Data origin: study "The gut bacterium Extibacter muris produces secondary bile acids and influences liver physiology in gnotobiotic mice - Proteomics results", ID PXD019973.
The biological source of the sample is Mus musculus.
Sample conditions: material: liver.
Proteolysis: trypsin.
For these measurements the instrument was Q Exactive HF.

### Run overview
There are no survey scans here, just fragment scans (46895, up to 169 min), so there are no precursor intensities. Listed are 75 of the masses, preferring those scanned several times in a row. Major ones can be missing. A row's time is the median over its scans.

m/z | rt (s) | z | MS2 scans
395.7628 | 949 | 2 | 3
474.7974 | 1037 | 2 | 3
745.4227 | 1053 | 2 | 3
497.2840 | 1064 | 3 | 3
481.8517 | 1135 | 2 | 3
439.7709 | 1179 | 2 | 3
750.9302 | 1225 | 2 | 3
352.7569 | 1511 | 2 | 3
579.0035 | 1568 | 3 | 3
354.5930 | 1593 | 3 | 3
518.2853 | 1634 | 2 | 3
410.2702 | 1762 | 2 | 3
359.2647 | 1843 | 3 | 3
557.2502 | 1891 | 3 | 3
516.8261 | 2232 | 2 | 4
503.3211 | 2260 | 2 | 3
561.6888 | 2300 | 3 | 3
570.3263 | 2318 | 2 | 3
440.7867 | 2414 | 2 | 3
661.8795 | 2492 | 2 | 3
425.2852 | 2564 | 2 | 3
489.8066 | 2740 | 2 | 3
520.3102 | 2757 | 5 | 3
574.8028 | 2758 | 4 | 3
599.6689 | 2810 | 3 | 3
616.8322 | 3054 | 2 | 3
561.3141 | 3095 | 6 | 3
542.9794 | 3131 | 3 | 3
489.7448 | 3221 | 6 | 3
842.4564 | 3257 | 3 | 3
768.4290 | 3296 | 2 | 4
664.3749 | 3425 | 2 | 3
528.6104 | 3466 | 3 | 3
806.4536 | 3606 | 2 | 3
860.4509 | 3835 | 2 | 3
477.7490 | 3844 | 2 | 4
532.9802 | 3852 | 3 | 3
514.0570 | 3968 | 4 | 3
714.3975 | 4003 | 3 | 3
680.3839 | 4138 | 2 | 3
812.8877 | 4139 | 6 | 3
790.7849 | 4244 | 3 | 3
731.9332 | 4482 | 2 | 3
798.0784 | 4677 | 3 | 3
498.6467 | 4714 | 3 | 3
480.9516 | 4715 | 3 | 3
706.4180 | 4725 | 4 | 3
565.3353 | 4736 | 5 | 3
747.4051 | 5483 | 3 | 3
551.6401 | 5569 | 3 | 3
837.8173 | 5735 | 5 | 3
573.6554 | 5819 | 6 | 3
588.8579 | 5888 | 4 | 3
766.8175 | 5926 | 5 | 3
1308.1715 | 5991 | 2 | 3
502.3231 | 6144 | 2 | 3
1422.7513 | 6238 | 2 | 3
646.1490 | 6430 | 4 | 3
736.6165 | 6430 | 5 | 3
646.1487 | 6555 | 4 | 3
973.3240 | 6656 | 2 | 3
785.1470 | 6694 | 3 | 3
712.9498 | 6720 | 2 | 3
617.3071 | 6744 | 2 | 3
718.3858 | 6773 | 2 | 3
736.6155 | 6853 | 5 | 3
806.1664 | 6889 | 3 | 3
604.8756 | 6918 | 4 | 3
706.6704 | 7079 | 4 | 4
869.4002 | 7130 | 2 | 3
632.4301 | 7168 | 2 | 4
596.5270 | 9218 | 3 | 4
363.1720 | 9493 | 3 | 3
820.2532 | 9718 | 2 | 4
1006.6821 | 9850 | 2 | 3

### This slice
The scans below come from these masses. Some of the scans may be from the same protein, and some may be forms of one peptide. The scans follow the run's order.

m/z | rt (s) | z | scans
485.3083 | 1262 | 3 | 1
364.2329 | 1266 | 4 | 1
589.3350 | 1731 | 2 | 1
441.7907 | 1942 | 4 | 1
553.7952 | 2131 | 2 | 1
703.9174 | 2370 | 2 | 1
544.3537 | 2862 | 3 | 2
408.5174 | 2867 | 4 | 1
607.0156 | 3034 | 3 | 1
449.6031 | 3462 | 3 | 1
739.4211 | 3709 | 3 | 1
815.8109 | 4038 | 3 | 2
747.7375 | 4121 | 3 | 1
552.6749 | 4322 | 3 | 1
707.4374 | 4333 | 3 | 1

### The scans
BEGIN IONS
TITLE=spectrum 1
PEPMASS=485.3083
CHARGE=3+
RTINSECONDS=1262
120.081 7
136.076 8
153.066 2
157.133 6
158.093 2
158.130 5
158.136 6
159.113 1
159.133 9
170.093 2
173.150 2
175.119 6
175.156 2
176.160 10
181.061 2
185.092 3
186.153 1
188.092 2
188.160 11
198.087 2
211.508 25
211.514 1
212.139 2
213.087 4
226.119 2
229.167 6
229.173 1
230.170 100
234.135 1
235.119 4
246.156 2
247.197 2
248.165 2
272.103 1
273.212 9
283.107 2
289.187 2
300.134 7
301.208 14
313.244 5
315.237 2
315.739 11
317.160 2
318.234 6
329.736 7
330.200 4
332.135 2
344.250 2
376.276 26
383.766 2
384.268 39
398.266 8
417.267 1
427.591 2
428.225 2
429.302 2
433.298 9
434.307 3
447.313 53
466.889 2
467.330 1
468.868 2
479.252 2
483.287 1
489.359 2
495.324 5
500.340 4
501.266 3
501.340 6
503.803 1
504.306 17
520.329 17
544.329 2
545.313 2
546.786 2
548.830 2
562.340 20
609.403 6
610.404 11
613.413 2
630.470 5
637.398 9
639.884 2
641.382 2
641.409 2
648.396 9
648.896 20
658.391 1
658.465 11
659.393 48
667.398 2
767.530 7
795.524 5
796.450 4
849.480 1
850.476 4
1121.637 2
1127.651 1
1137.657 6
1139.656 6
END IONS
Putative peptide: [+229.1629]-AK[+229.1629]HPDAK[+229.1629]
Confidence: 0.99
From: Transcription factor A, mitochondrial (Tfam, P40630)
Explained peaks: 230.170: whole tag | 447.313: y2 | 659.393: y4 | 376.276: y1 | 562.340: y3 | 504.306: b5++ | 301.208: b1 | 658.465: b2 | 273.212: a1 | 398.266: b3++ | 767.530: a3 | 329.736: b2++ | 795.524: b3 | 630.470: a2 | 796.450: y5 | 330.200: y4++ | 545.313: y3-NH3 | 429.302: y2-H2O | 544.329: y3-H2O | 641.382: y4-H2O

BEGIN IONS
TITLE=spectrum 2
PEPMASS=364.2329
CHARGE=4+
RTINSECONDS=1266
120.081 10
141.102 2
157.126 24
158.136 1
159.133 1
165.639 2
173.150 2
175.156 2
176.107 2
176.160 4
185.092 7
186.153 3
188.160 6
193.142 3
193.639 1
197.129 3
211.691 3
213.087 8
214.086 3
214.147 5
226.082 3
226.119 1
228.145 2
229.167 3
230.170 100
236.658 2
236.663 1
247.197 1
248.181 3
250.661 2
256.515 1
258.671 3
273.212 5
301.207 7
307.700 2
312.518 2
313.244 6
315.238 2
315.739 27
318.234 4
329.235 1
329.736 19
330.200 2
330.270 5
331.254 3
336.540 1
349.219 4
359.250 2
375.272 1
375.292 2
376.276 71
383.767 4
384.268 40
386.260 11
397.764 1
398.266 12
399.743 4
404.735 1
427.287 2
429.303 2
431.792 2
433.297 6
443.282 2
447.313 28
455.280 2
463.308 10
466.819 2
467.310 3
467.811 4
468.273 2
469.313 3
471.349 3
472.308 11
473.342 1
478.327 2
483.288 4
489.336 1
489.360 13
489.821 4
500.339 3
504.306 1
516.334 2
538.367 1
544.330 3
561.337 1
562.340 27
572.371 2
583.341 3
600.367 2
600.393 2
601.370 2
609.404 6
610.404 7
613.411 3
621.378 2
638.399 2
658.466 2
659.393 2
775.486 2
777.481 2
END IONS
Same neutral mass as scan 1, at another charge and at about the same time. Recurring here: scan 1's b2++, b3++, b5++, y1, y2, y3, y4 and y4++.
Putative peptide: [+229.1629]-AK[+229.1629]HPDAK[+229.1629]
Confidence: 0.99
From: Transcription factor A, mitochondrial (Tfam, P40630)
Explained peaks: 230.170: whole tag | 376.276: y1 | 447.313: y2 | 562.340: y3 | 329.736: b2++ | 398.266: b3++ | 301.207: b1 | 273.212: a1 | 544.330: y3-H2O | 359.250: y1-NH3 | 330.200: y4++ | 659.393: y4 | 429.303: y2-H2O | 658.466: b2 | 504.306: b5++ | 336.540: b5+++

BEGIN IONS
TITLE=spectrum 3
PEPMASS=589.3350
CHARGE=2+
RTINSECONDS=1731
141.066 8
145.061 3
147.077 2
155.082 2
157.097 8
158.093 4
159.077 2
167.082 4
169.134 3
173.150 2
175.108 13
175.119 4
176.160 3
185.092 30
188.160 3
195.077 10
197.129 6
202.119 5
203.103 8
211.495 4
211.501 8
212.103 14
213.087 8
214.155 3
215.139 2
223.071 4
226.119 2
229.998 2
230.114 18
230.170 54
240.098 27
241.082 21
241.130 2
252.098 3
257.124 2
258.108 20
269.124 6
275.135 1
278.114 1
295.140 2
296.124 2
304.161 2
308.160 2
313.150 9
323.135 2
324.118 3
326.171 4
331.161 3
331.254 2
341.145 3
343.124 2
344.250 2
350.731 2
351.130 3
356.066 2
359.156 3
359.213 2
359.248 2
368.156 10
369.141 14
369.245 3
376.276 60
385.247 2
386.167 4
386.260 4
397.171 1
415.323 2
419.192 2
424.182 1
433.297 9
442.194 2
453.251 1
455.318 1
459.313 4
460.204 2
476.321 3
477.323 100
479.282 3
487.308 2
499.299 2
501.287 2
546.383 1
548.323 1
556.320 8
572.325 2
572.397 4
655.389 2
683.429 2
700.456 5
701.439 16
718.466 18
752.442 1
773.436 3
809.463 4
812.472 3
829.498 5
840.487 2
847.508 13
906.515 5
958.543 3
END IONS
Putative peptide: TTQEQLTK[+229.1629]
Confidence: 0.98
From: Ribosome-binding protein 1 (Rrbp1, Q99PL5)
Explained peaks: 477.323: y2 | 376.276: y1 | 230.170: whole tag | 185.092: b2-H2O | 240.098: int QE-H2O | 258.108: int QE | 718.466: y4 | 230.114: int TQ | 701.439: y4-NH3 | 212.103: int TQ-H2O | 175.108: a2 | 847.508: y5 | 368.156: int QEQ-H2O | 313.150: b3-H2O | 203.103: b2 | 197.129: int LT-H2O | 829.498: y5-H2O | 202.119: int TQ-CO | 700.456: y4-H2O | 572.397: y3-H2O | 459.313: y2-H2O | 386.167: int QEQ | 958.543: y6-NH3 | 341.145: int TQE-H2O | 479.282: y6-H2O++ | 359.156: int TQE | 331.161: b3 | 460.204: b4 | 359.248: y1-NH3 | 350.731: y4-H2O++ | 215.139: int LT | 442.194: b4-H2O

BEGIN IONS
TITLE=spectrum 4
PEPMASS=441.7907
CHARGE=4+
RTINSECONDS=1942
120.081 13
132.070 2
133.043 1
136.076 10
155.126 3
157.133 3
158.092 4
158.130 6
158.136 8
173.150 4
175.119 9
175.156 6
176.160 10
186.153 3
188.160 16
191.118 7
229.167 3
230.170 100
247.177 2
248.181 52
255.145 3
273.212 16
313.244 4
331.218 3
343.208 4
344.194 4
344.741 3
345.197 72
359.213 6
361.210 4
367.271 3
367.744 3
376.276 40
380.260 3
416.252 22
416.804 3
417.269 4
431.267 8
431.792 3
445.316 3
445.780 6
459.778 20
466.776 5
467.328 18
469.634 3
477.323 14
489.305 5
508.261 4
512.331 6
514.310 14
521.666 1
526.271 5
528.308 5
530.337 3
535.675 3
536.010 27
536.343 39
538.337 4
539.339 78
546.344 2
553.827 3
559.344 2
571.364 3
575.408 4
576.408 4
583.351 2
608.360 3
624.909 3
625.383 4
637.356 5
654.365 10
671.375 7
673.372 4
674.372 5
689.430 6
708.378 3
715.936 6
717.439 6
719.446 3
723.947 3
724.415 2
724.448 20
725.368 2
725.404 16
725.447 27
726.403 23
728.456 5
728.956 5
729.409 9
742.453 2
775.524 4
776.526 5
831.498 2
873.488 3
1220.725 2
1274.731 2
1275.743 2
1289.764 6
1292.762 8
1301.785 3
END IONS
Putative peptide: [+229.1629]-EK[+229.1629]DTVK[+229.1629]K[+229.1629]
Confidence: 0.90
From: Ribosome-binding protein 1 (Rrbp1, Q99PL5)
Explained peaks: 230.170: whole tag | 376.276: y1 | 416.252: b3++ | 467.328: y4++ | 359.213: b1 | 466.776: b4++ | 416.804: y3++ | 367.271: y2++ | 331.218: a1 | 831.498: b3

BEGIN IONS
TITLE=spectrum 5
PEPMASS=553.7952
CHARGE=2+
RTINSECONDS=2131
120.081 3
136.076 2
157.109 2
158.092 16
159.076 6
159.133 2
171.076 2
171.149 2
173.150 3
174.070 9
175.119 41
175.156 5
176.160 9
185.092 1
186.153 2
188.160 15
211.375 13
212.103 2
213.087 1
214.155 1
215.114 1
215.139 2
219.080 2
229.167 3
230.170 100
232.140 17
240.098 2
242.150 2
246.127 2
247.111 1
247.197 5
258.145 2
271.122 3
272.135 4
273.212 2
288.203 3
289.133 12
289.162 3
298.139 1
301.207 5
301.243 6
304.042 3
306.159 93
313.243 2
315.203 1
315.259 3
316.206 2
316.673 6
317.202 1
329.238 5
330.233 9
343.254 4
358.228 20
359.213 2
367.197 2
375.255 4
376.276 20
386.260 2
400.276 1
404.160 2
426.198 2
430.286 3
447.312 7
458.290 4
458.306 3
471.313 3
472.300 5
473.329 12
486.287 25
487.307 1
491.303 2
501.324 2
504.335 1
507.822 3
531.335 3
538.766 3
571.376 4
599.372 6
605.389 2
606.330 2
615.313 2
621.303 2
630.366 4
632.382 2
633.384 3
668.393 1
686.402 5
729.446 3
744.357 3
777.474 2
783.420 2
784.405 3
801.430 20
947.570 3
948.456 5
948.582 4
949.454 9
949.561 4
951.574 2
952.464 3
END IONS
Putative peptide: [+229.1629]-QQLSDMR
Confidence: 0.98
From: Ribosome-binding protein 1 (Rrbp1, Q99PL5)
Explained peaks: 230.170: whole tag | 306.159: y2 | 175.119: y1 | 486.287: b2 | 358.228: b1 | 801.430: b5 | 158.092: y1-NH3 | 289.133: y2-NH3 | 330.233: a1 | 599.372: b3 | 686.402: b4 | 571.376: a3 | 458.290: a2 | 784.405: b5-NH3 | 621.303: y5 | 157.109: y1-H2O | 404.160: y3-NH3 | 783.420: b5-H2O | 668.393: b4-H2O

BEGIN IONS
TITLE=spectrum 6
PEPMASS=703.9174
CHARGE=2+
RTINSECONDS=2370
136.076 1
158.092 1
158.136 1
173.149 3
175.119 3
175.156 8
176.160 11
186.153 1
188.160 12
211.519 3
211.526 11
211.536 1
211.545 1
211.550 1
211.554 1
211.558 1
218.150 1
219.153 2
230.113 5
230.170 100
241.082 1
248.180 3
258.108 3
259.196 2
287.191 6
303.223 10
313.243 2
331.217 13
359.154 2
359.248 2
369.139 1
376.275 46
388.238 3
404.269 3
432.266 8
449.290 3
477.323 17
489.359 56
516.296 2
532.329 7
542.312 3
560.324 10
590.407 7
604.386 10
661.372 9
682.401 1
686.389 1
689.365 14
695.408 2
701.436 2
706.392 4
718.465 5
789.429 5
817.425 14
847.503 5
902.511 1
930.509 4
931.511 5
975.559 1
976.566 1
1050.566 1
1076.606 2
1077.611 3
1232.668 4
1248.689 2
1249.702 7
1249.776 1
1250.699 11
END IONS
Relative to scan 3, the neutral mass is about 229.16 Da heavier. Shared peaks include scan 3's y1, y2, y4 and y5. Moved by the same mass: that scan's b2 to 432.266, b3 to 560.324, b4 to 689.365.
Putative peptide: [+229.1629]-TTQEQLTK[+229.1629]
Confidence: 0.99
From: Ribosome-binding protein 1 (Rrbp1, Q99PL5)
Explained peaks: 230.170: whole tag | 376.275: y1 | 477.323: y2 | 817.425: b5 | 689.365: b4 | 331.217: b1 | 303.223: a1 | 560.324: b3 | 661.372: a4 | 432.266: b2 | 590.407: y3 | 532.329: a3 | 718.465: y4 | 789.429: a5 | 847.503: y5 | 931.511: b6 isotope | 930.509: b6 | 404.269: a2 | 1077.611: y7 isotope | 542.312: b3-H2O | 695.408: precursor-NH3++ | 359.154: int TQE | 1076.606: y7 | 701.436: y4-NH3 | 359.248: y1-NH3 | 902.511: a6 | 975.559: y6

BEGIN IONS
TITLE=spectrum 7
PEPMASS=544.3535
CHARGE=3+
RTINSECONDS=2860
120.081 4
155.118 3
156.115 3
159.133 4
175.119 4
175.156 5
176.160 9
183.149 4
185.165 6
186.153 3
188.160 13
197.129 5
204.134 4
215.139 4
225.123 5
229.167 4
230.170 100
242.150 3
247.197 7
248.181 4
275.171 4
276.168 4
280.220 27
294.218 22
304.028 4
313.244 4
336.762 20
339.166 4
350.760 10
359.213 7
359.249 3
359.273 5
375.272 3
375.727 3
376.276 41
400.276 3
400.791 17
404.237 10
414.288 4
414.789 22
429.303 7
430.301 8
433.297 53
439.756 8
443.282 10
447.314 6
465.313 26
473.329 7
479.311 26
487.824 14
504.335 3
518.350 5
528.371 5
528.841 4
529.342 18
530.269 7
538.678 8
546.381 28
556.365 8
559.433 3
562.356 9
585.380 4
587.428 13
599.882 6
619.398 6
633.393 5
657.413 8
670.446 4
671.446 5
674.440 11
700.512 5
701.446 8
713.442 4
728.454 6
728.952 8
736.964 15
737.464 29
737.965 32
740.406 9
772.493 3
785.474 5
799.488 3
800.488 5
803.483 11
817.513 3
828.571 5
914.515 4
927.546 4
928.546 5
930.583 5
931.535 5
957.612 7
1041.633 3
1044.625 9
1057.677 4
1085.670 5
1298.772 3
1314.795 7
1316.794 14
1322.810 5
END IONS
Putative peptide: [+229.1629]-K[+229.1629]LQEQLGK[+229.1629]
Confidence: 0.99
From: Ribosome-binding protein 1 (Rrbp1, Q99PL5)
Explained peaks: 230.170: whole tag | 433.297: y2 | 376.276: y1 | 546.381: y3 | 479.311: b4++ | 414.789: b3++ | 294.218: b1++ | 587.428: b1 | 674.440: y4 | 803.483: y5 | 350.760: b2++ | 1044.625: y7 | 657.413: y4-NH3 | 538.678: precursor-NH3+++ | 957.612: b4 | 599.882: b6++ | 528.371: y3-H2O | 785.474: y5-H2O | 1085.670: b5 | 700.512: b2 | 931.535: y6 | 828.571: b3 | 914.515: y6-NH3 | 1057.677: a5 | 359.249: y1-NH3 | 559.433: a1

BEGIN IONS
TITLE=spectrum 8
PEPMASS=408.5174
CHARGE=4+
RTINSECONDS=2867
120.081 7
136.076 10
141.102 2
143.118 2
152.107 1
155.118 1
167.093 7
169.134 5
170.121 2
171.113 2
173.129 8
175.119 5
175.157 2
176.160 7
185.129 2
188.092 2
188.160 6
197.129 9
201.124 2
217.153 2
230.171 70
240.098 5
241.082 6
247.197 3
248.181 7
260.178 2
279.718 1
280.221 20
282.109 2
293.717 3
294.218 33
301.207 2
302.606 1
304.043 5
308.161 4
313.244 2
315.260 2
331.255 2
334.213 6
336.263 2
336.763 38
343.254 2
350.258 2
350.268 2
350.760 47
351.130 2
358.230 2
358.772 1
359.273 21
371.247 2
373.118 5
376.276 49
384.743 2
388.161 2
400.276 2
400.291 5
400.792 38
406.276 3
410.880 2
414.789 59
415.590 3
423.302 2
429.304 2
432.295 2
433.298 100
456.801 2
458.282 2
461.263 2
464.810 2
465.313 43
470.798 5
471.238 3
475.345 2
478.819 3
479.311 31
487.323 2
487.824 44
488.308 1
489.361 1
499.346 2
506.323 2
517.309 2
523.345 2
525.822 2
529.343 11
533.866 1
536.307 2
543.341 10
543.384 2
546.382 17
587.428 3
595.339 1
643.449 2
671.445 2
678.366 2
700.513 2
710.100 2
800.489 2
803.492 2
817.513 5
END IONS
The same neutral mass as scan 7, at another charge and at about the same time. Recurring here: that scan's b1++, b2, b2++, b3++, b4++, y1, y2 and y3.
Putative peptide: [+229.1629]-K[+229.1629]LQEQLGK[+229.1629]
Confidence: 0.99
From: Ribosome-binding protein 1 (Rrbp1, Q99PL5)
Explained peaks: 433.298: y2 | 230.171: whole tag | 414.789: b3++ | 376.276: y1 | 350.760: b2++ | 294.218: b1++ | 479.311: b4++ | 546.382: y3 | 543.341: b5++ | 470.798: b4-NH3++ | 587.428: b1 | 406.276: b3-NH3++ | 171.113: int LG | 143.118: int LG-CO | 217.153: y2++ | 700.513: b2

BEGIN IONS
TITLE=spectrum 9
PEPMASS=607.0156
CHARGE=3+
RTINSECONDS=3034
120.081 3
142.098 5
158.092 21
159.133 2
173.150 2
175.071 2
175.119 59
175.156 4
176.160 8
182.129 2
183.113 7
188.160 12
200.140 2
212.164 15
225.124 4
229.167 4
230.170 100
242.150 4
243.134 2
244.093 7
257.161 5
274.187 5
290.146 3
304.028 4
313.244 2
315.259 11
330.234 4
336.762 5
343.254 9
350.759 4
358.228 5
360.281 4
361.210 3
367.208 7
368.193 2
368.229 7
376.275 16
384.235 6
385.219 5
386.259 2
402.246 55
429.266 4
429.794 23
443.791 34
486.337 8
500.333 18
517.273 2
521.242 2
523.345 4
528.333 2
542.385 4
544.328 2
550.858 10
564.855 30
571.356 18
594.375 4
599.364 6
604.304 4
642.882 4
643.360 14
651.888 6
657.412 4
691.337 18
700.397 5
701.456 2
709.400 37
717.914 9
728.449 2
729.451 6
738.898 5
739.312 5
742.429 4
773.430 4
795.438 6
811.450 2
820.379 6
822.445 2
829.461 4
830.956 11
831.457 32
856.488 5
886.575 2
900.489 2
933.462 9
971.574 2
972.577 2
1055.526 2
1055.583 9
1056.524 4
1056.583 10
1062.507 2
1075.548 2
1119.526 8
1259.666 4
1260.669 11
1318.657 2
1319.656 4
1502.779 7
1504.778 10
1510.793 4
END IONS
Putative peptide: [+229.1629]-LK[+229.1629]GELESSDQVR
Confidence: 0.99
From: Ribosome-binding protein 1 (Rrbp1, Q99PL5)
Explained peaks: 230.170: whole tag | 175.119: y1 | 402.246: y3 | 709.400: b9++ | 443.791: b4++ | 564.855: b6++ | 158.092: y1-NH3 | 691.337: y6 | 500.333: b5++ | 315.259: a1 | 933.462: y8 | 343.254: b1 | 1119.526: y10 | 244.093: int DQ | 384.235: y3-H2O | 599.364: b7-H2O++ | 651.888: b8++ | 820.379: y7 | 257.161: y2-NH3 | 700.397: b9-H2O++ | 385.219: y3-NH3 | 274.187: y2 | 738.898: y11++ | 657.412: int K[+229.1629]GEL | 350.759: b2++ | 225.124: int EL-H2O | 604.304: y5 | 642.882: b8-H2O++ | 773.430: b10++ | 243.134: int EL | 1062.507: y9 | 886.575: b4 | 517.273: y4 | 544.328: int K[+229.1629]GE | 175.071: int SS

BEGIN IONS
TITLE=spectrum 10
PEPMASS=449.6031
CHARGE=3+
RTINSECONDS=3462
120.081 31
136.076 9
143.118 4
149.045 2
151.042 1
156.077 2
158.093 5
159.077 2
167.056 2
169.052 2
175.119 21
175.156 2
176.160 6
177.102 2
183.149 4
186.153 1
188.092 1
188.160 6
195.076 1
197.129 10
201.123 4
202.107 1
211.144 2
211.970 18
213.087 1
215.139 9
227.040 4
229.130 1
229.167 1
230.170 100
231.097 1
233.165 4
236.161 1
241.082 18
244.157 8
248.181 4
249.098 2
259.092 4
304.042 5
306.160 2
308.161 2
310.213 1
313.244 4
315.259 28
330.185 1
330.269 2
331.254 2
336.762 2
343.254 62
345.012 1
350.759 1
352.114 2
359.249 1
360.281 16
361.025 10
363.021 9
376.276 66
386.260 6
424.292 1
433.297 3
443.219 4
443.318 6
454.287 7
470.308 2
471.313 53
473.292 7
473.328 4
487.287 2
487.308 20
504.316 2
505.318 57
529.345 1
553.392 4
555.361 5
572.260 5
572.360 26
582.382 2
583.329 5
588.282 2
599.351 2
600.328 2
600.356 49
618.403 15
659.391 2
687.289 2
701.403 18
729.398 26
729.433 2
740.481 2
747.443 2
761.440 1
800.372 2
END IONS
Putative peptide: [+229.1629]-IQEELEK[+229.1629]
Confidence: 0.98
From: Ribosome-binding protein 1 (Rrbp1, Q99PL5) (or a close relative)
Explained peaks: 230.170: whole tag | 376.276: y1 | 343.254: b1 | 505.318: y2 | 471.313: b2 | 600.356: b3 | 315.259: a1 | 572.360: a3 | 729.398: b4 | 487.308: y2-H2O | 241.082: int EE-H2O | 701.403: a4 | 618.403: y3 | 244.157: y2-H2O++ | 454.287: b2-NH3 | 443.318: a2 | 583.329: b3-NH3 | 259.092: int EE | 747.443: y4 | 729.433: y4-H2O | 359.249: y1-NH3 | 231.097: int EE-CO

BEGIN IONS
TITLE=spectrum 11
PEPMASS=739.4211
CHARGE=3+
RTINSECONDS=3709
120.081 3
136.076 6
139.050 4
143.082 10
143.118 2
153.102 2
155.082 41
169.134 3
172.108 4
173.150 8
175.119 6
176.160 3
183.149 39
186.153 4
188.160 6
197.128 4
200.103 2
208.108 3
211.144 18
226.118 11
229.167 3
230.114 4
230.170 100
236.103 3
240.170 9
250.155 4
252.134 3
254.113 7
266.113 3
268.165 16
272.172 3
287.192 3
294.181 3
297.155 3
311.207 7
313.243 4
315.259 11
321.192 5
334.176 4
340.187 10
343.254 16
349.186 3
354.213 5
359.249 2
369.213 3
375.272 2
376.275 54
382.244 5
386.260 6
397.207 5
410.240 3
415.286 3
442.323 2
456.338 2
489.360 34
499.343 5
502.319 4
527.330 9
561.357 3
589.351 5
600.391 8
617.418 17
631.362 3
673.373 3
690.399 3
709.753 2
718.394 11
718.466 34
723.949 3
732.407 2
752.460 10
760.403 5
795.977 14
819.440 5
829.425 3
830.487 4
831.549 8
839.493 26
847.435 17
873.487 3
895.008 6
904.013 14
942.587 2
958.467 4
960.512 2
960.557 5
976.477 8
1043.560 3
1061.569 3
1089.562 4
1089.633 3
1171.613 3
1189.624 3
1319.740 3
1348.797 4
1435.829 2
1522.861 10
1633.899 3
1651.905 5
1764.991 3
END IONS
Putative peptide: AAGPLESSGK[+229.1629]EEITQLK[+229.1629]
Confidence: 0.99
From: Ribosome-binding protein 1 (Rrbp1, Q99PL5)
Explained peaks: 230.170: whole tag | 376.275: y1 | 489.360: y2 | 718.466: y4 | 839.493: y11++ | 617.418: y3 | 268.165: int GPL | 795.977: y10++ | 904.013: y12++ | 226.118: int AGP | 752.460: y9++ | 340.187: int PLE | 143.082: b2 | 831.549: y5 | 600.391: y3-NH3 | 895.008: y12-H2O++ | 397.207: int GPLE | 589.351: int SSGK[+229.1629] | 382.244: a5 | 960.557: y13++ | 830.487: y11-H2O++ | 172.108: a3 | 502.319: int SGK[+229.1629] | 1089.633: y7 | 723.949: y8++ | 297.155: b4 | 673.373: int GK[+229.1629]EE | 631.362: int SGK[+229.1629]E | 410.240: b5 | 359.249: y1-NH3 | 942.587: y6-H2O | 200.103: b3

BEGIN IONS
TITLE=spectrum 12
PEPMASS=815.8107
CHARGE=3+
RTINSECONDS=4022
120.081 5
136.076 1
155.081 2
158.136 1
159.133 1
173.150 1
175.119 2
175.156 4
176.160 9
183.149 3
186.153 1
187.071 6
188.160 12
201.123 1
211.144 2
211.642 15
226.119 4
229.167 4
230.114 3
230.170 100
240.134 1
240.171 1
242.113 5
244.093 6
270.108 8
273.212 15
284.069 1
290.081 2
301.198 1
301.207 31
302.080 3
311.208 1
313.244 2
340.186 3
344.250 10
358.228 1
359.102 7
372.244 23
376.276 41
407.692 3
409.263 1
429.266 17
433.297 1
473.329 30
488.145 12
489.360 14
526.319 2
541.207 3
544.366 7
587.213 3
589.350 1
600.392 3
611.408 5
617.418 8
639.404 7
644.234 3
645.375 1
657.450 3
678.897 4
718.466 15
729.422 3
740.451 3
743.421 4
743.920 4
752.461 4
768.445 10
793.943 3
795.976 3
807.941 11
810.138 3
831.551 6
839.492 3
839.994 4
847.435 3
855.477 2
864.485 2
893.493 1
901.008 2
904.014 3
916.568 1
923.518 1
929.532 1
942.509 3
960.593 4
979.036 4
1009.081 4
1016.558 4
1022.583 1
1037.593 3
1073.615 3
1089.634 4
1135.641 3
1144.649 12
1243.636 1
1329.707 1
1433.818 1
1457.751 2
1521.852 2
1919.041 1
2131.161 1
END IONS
Against scan 11, the neutral mass is about 229.17 Da heavier. Recurring here: scan 11's y3, y4, y5, y7, y9++, y10++, y11++ and y12++. Moved by the same mass: scan 11's b2 to 372.244, b3 to 429.266, b4 to 526.319, b5 to 639.404.
Putative peptide: [+229.1629]-AAGPLESSGK[+229.1629]EEITQLK[+229.1629]
Confidence: 0.99
From: Ribosome-binding protein 1 (Rrbp1, Q99PL5)
Explained peaks: 230.170: whole tag | 376.276: y1 | 301.207: b1 | 372.244: b2 | 429.266: b3 | 273.212: a1 | 718.466: y4 | 489.360: y2 | 807.941: b12++ | 768.445: b6 | 344.250: a2 | 617.418: y3 | 639.404: b5 | 831.551: y5 | 611.408: a5 | 839.994: y11++ isotope | 1009.081: y14++ | 743.920: b11++ isotope | 979.036: b15++ | 743.421: b11++ | 960.593: y6 | 1089.634: y7 | 678.897: b10++ | 752.461: y9++ | 226.119: int AGP | 904.014: y12++ | 600.392: y3-NH3 | 183.149: int PL-CO | 839.492: y11++ | 795.976: y10++ | 810.138: precursor-NH3+++ | 230.114: int TQ | 942.509: b8 | 740.451: a6 | 1037.593: y15++ | 340.186: int PLE | 526.319: b4 | 155.081: int GP | 855.477: b7 | 211.144: int PL | 864.485: b13++ | 589.350: int SSGK[+229.1629]

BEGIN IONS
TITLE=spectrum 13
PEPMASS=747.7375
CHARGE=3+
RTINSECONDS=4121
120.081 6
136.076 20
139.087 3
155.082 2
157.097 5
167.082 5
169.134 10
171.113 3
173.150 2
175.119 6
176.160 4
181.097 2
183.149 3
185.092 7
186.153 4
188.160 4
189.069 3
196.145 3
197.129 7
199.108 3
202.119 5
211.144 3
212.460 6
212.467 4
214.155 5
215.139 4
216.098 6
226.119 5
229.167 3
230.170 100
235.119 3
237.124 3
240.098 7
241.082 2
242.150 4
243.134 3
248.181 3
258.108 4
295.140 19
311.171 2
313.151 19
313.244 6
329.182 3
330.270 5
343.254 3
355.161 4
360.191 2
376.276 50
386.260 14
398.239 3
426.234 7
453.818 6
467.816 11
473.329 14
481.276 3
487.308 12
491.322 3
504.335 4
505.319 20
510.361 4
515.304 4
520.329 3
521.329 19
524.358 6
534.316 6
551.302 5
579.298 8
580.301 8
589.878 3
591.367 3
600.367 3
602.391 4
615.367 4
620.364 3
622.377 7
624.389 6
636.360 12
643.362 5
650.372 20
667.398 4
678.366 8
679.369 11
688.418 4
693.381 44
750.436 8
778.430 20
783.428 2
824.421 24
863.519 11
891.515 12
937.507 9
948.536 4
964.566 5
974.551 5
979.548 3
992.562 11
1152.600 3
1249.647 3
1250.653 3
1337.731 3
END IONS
Putative peptide: YK[+229.1629]EQLTPSQLMGMEK[+229.1629]
Confidence: 0.99
From: Transcription factor A, mitochondrial (Tfam, P40630)
Explained peaks: 230.170: whole tag | 376.276: y1 | 693.381: y4 | 824.421: y5 | 505.319: y2 | 136.076: Imm-Y | 778.430: b4 | 650.372: b3 | 313.151: int PSQ | 521.329: b2 | 295.140: int PSQ-H2O | 891.515: b5 | 487.308: y2-H2O | 636.360: y3 | 863.519: a5 | 992.562: b6 | 937.507: y6 | 750.436: a4 | 426.234: int PSQL | 622.377: a3 | 974.551: b6-H2O | 964.566: a6 | 615.367: int K[+229.1629]EQ | 1250.653: y9 isotope | 329.182: int SQL | 1152.600: y8 | 1249.647: y9 | 311.171: int SQL-H2O

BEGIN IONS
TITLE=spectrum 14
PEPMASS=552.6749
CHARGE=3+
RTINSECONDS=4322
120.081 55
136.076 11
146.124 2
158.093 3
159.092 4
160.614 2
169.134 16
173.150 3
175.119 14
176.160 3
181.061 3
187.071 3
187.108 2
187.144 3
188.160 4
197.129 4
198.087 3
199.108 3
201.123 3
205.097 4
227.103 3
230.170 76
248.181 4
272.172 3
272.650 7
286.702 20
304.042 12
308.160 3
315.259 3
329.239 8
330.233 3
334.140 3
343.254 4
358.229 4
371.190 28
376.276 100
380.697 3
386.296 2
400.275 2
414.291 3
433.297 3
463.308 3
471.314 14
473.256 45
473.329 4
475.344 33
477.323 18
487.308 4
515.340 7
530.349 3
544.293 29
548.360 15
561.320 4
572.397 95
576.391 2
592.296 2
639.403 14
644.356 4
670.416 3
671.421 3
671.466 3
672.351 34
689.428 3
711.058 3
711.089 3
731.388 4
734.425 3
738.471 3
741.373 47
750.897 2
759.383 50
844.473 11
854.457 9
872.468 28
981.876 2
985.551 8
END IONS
Putative peptide: [+229.1629]-QDAQSLLVPVK[+229.1629]
Confidence: 0.99
From: Alpha-aminoadipic semialdehyde synthase, mitochondrial (Aass, Q99K67)
Explained peaks: 376.276: y1 | 572.397: y3 | 230.170: whole tag | 759.383: b5 | 741.373: b5-H2O | 473.256: b2 | 672.351: b4 | 475.344: y2 | 544.293: b3 | 872.468: b6 | 286.702: y3++ | 169.134: int VP-CO | 844.473: a6 | 854.457: b6-H2O | 985.551: b7 | 731.388: a5 | 644.356: a4 | 197.129: int VP | 358.229: b1 | 671.466: y4 | 187.071: int DA | 201.123: int SL | 330.233: a1

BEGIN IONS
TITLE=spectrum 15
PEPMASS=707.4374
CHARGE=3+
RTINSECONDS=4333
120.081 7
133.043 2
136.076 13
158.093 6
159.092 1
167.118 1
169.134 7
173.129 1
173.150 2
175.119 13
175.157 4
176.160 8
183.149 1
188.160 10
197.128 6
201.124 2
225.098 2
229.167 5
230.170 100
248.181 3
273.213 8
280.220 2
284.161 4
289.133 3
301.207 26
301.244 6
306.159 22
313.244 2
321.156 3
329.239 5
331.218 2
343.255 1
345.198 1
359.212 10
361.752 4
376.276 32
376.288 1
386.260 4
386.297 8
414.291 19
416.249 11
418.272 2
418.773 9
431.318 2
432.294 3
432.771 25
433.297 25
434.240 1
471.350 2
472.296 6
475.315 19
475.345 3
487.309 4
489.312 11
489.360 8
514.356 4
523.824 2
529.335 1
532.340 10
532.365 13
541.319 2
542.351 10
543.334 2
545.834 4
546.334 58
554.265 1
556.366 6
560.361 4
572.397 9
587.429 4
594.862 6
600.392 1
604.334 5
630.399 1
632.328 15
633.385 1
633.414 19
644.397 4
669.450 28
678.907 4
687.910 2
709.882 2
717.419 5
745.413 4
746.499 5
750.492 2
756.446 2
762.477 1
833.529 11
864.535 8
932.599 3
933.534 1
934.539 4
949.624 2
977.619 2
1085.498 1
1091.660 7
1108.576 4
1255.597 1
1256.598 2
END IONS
Putative peptide: [+229.1629]-K[+229.1629]YNINPVSLTVGK[+229.1629]
Confidence: 0.99
From: Alpha-aminoadipic semialdehyde synthase, mitochondrial (Aass, Q99K67)
Explained peaks: 230.170: whole tag | 546.334: b5++ | 376.276: y1 | 433.297: y2 | 432.771: b3++ | 633.414: y4 | 532.365: y3 | 136.076: Imm-Y | 489.312: b4++ | 833.529: y6 | 864.535: b3 | 1091.660: b5 | 594.862: b6++ | 746.499: y5 | 644.397: b7++ | 587.429: b1 | 678.907: b8-H2O++ | 514.356: y3-H2O | 284.161: int PVS | 932.599: y7 | 949.624: a4 | 977.619: b4 | 687.910: b8++ | 750.492: b2

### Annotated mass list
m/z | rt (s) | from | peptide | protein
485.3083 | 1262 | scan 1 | [+229.1629]-AK[+229.1629]HPDAK[+229.1629] | Tfam
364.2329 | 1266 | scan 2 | [+229.1629]-AK[+229.1629]HPDAK[+229.1629] | Tfam
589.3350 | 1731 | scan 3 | TTQEQLTK[+229.1629] | Rrbp1
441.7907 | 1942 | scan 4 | [+229.1629]-EK[+229.1629]DTVK[+229.1629]K[+229.1629] | Rrbp1
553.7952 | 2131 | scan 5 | [+229.1629]-QQLSDMR | Rrbp1
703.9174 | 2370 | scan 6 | [+229.1629]-TTQEQLTK[+229.1629] | Rrbp1
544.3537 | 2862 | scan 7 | [+229.1629]-K[+229.1629]LQEQLGK[+229.1629] | Rrbp1
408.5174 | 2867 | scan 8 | [+229.1629]-K[+229.1629]LQEQLGK[+229.1629] | Rrbp1
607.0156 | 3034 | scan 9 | [+229.1629]-LK[+229.1629]GELESSDQVR | Rrbp1
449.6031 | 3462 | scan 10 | [+229.1629]-IQEELEK[+229.1629] | Rrbp1 (or a close relative)
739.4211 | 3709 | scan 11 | AAGPLESSGK[+229.1629]EEITQLK[+229.1629] | Rrbp1
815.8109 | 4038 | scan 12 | [+229.1629]-AAGPLESSGK[+229.1629]EEITQLK[+229.1629] | Rrbp1
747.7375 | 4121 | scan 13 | YK[+229.1629]EQLTPSQLMGMEK[+229.1629] | Tfam
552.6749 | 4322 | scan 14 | [+229.1629]-QDAQSLLVPVK[+229.1629] | Aass
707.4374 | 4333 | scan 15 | [+229.1629]-K[+229.1629]YNINPVSLTVGK[+229.1629] | Aass

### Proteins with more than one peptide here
- Scans 1, 2 and 13: 2 peptides of Transcription factor A, mitochondrial (Tfam, P40630). These scans cover residues 69-75 and 116-130 of its 243 residues.
- Scans 3, 4, 5, 6, 7, 8, 9, 10, 11 and 12: 7 peptides of Ribosome-binding protein 1 (Rrbp1, Q99PL5). These scans cover residues 1383-1394, 1455-1461, 1520-1526, 1529-1545 and 1571-1592 of its 1605 residues. 1 of the peptides could also come from a close relative.
- Scans 14 and 15: 2 peptides of Alpha-aminoadipic semialdehyde synthase, mitochondrial (Aass, Q99K67). These scans cover residues 323-333 and 523-535 of its 926 residues.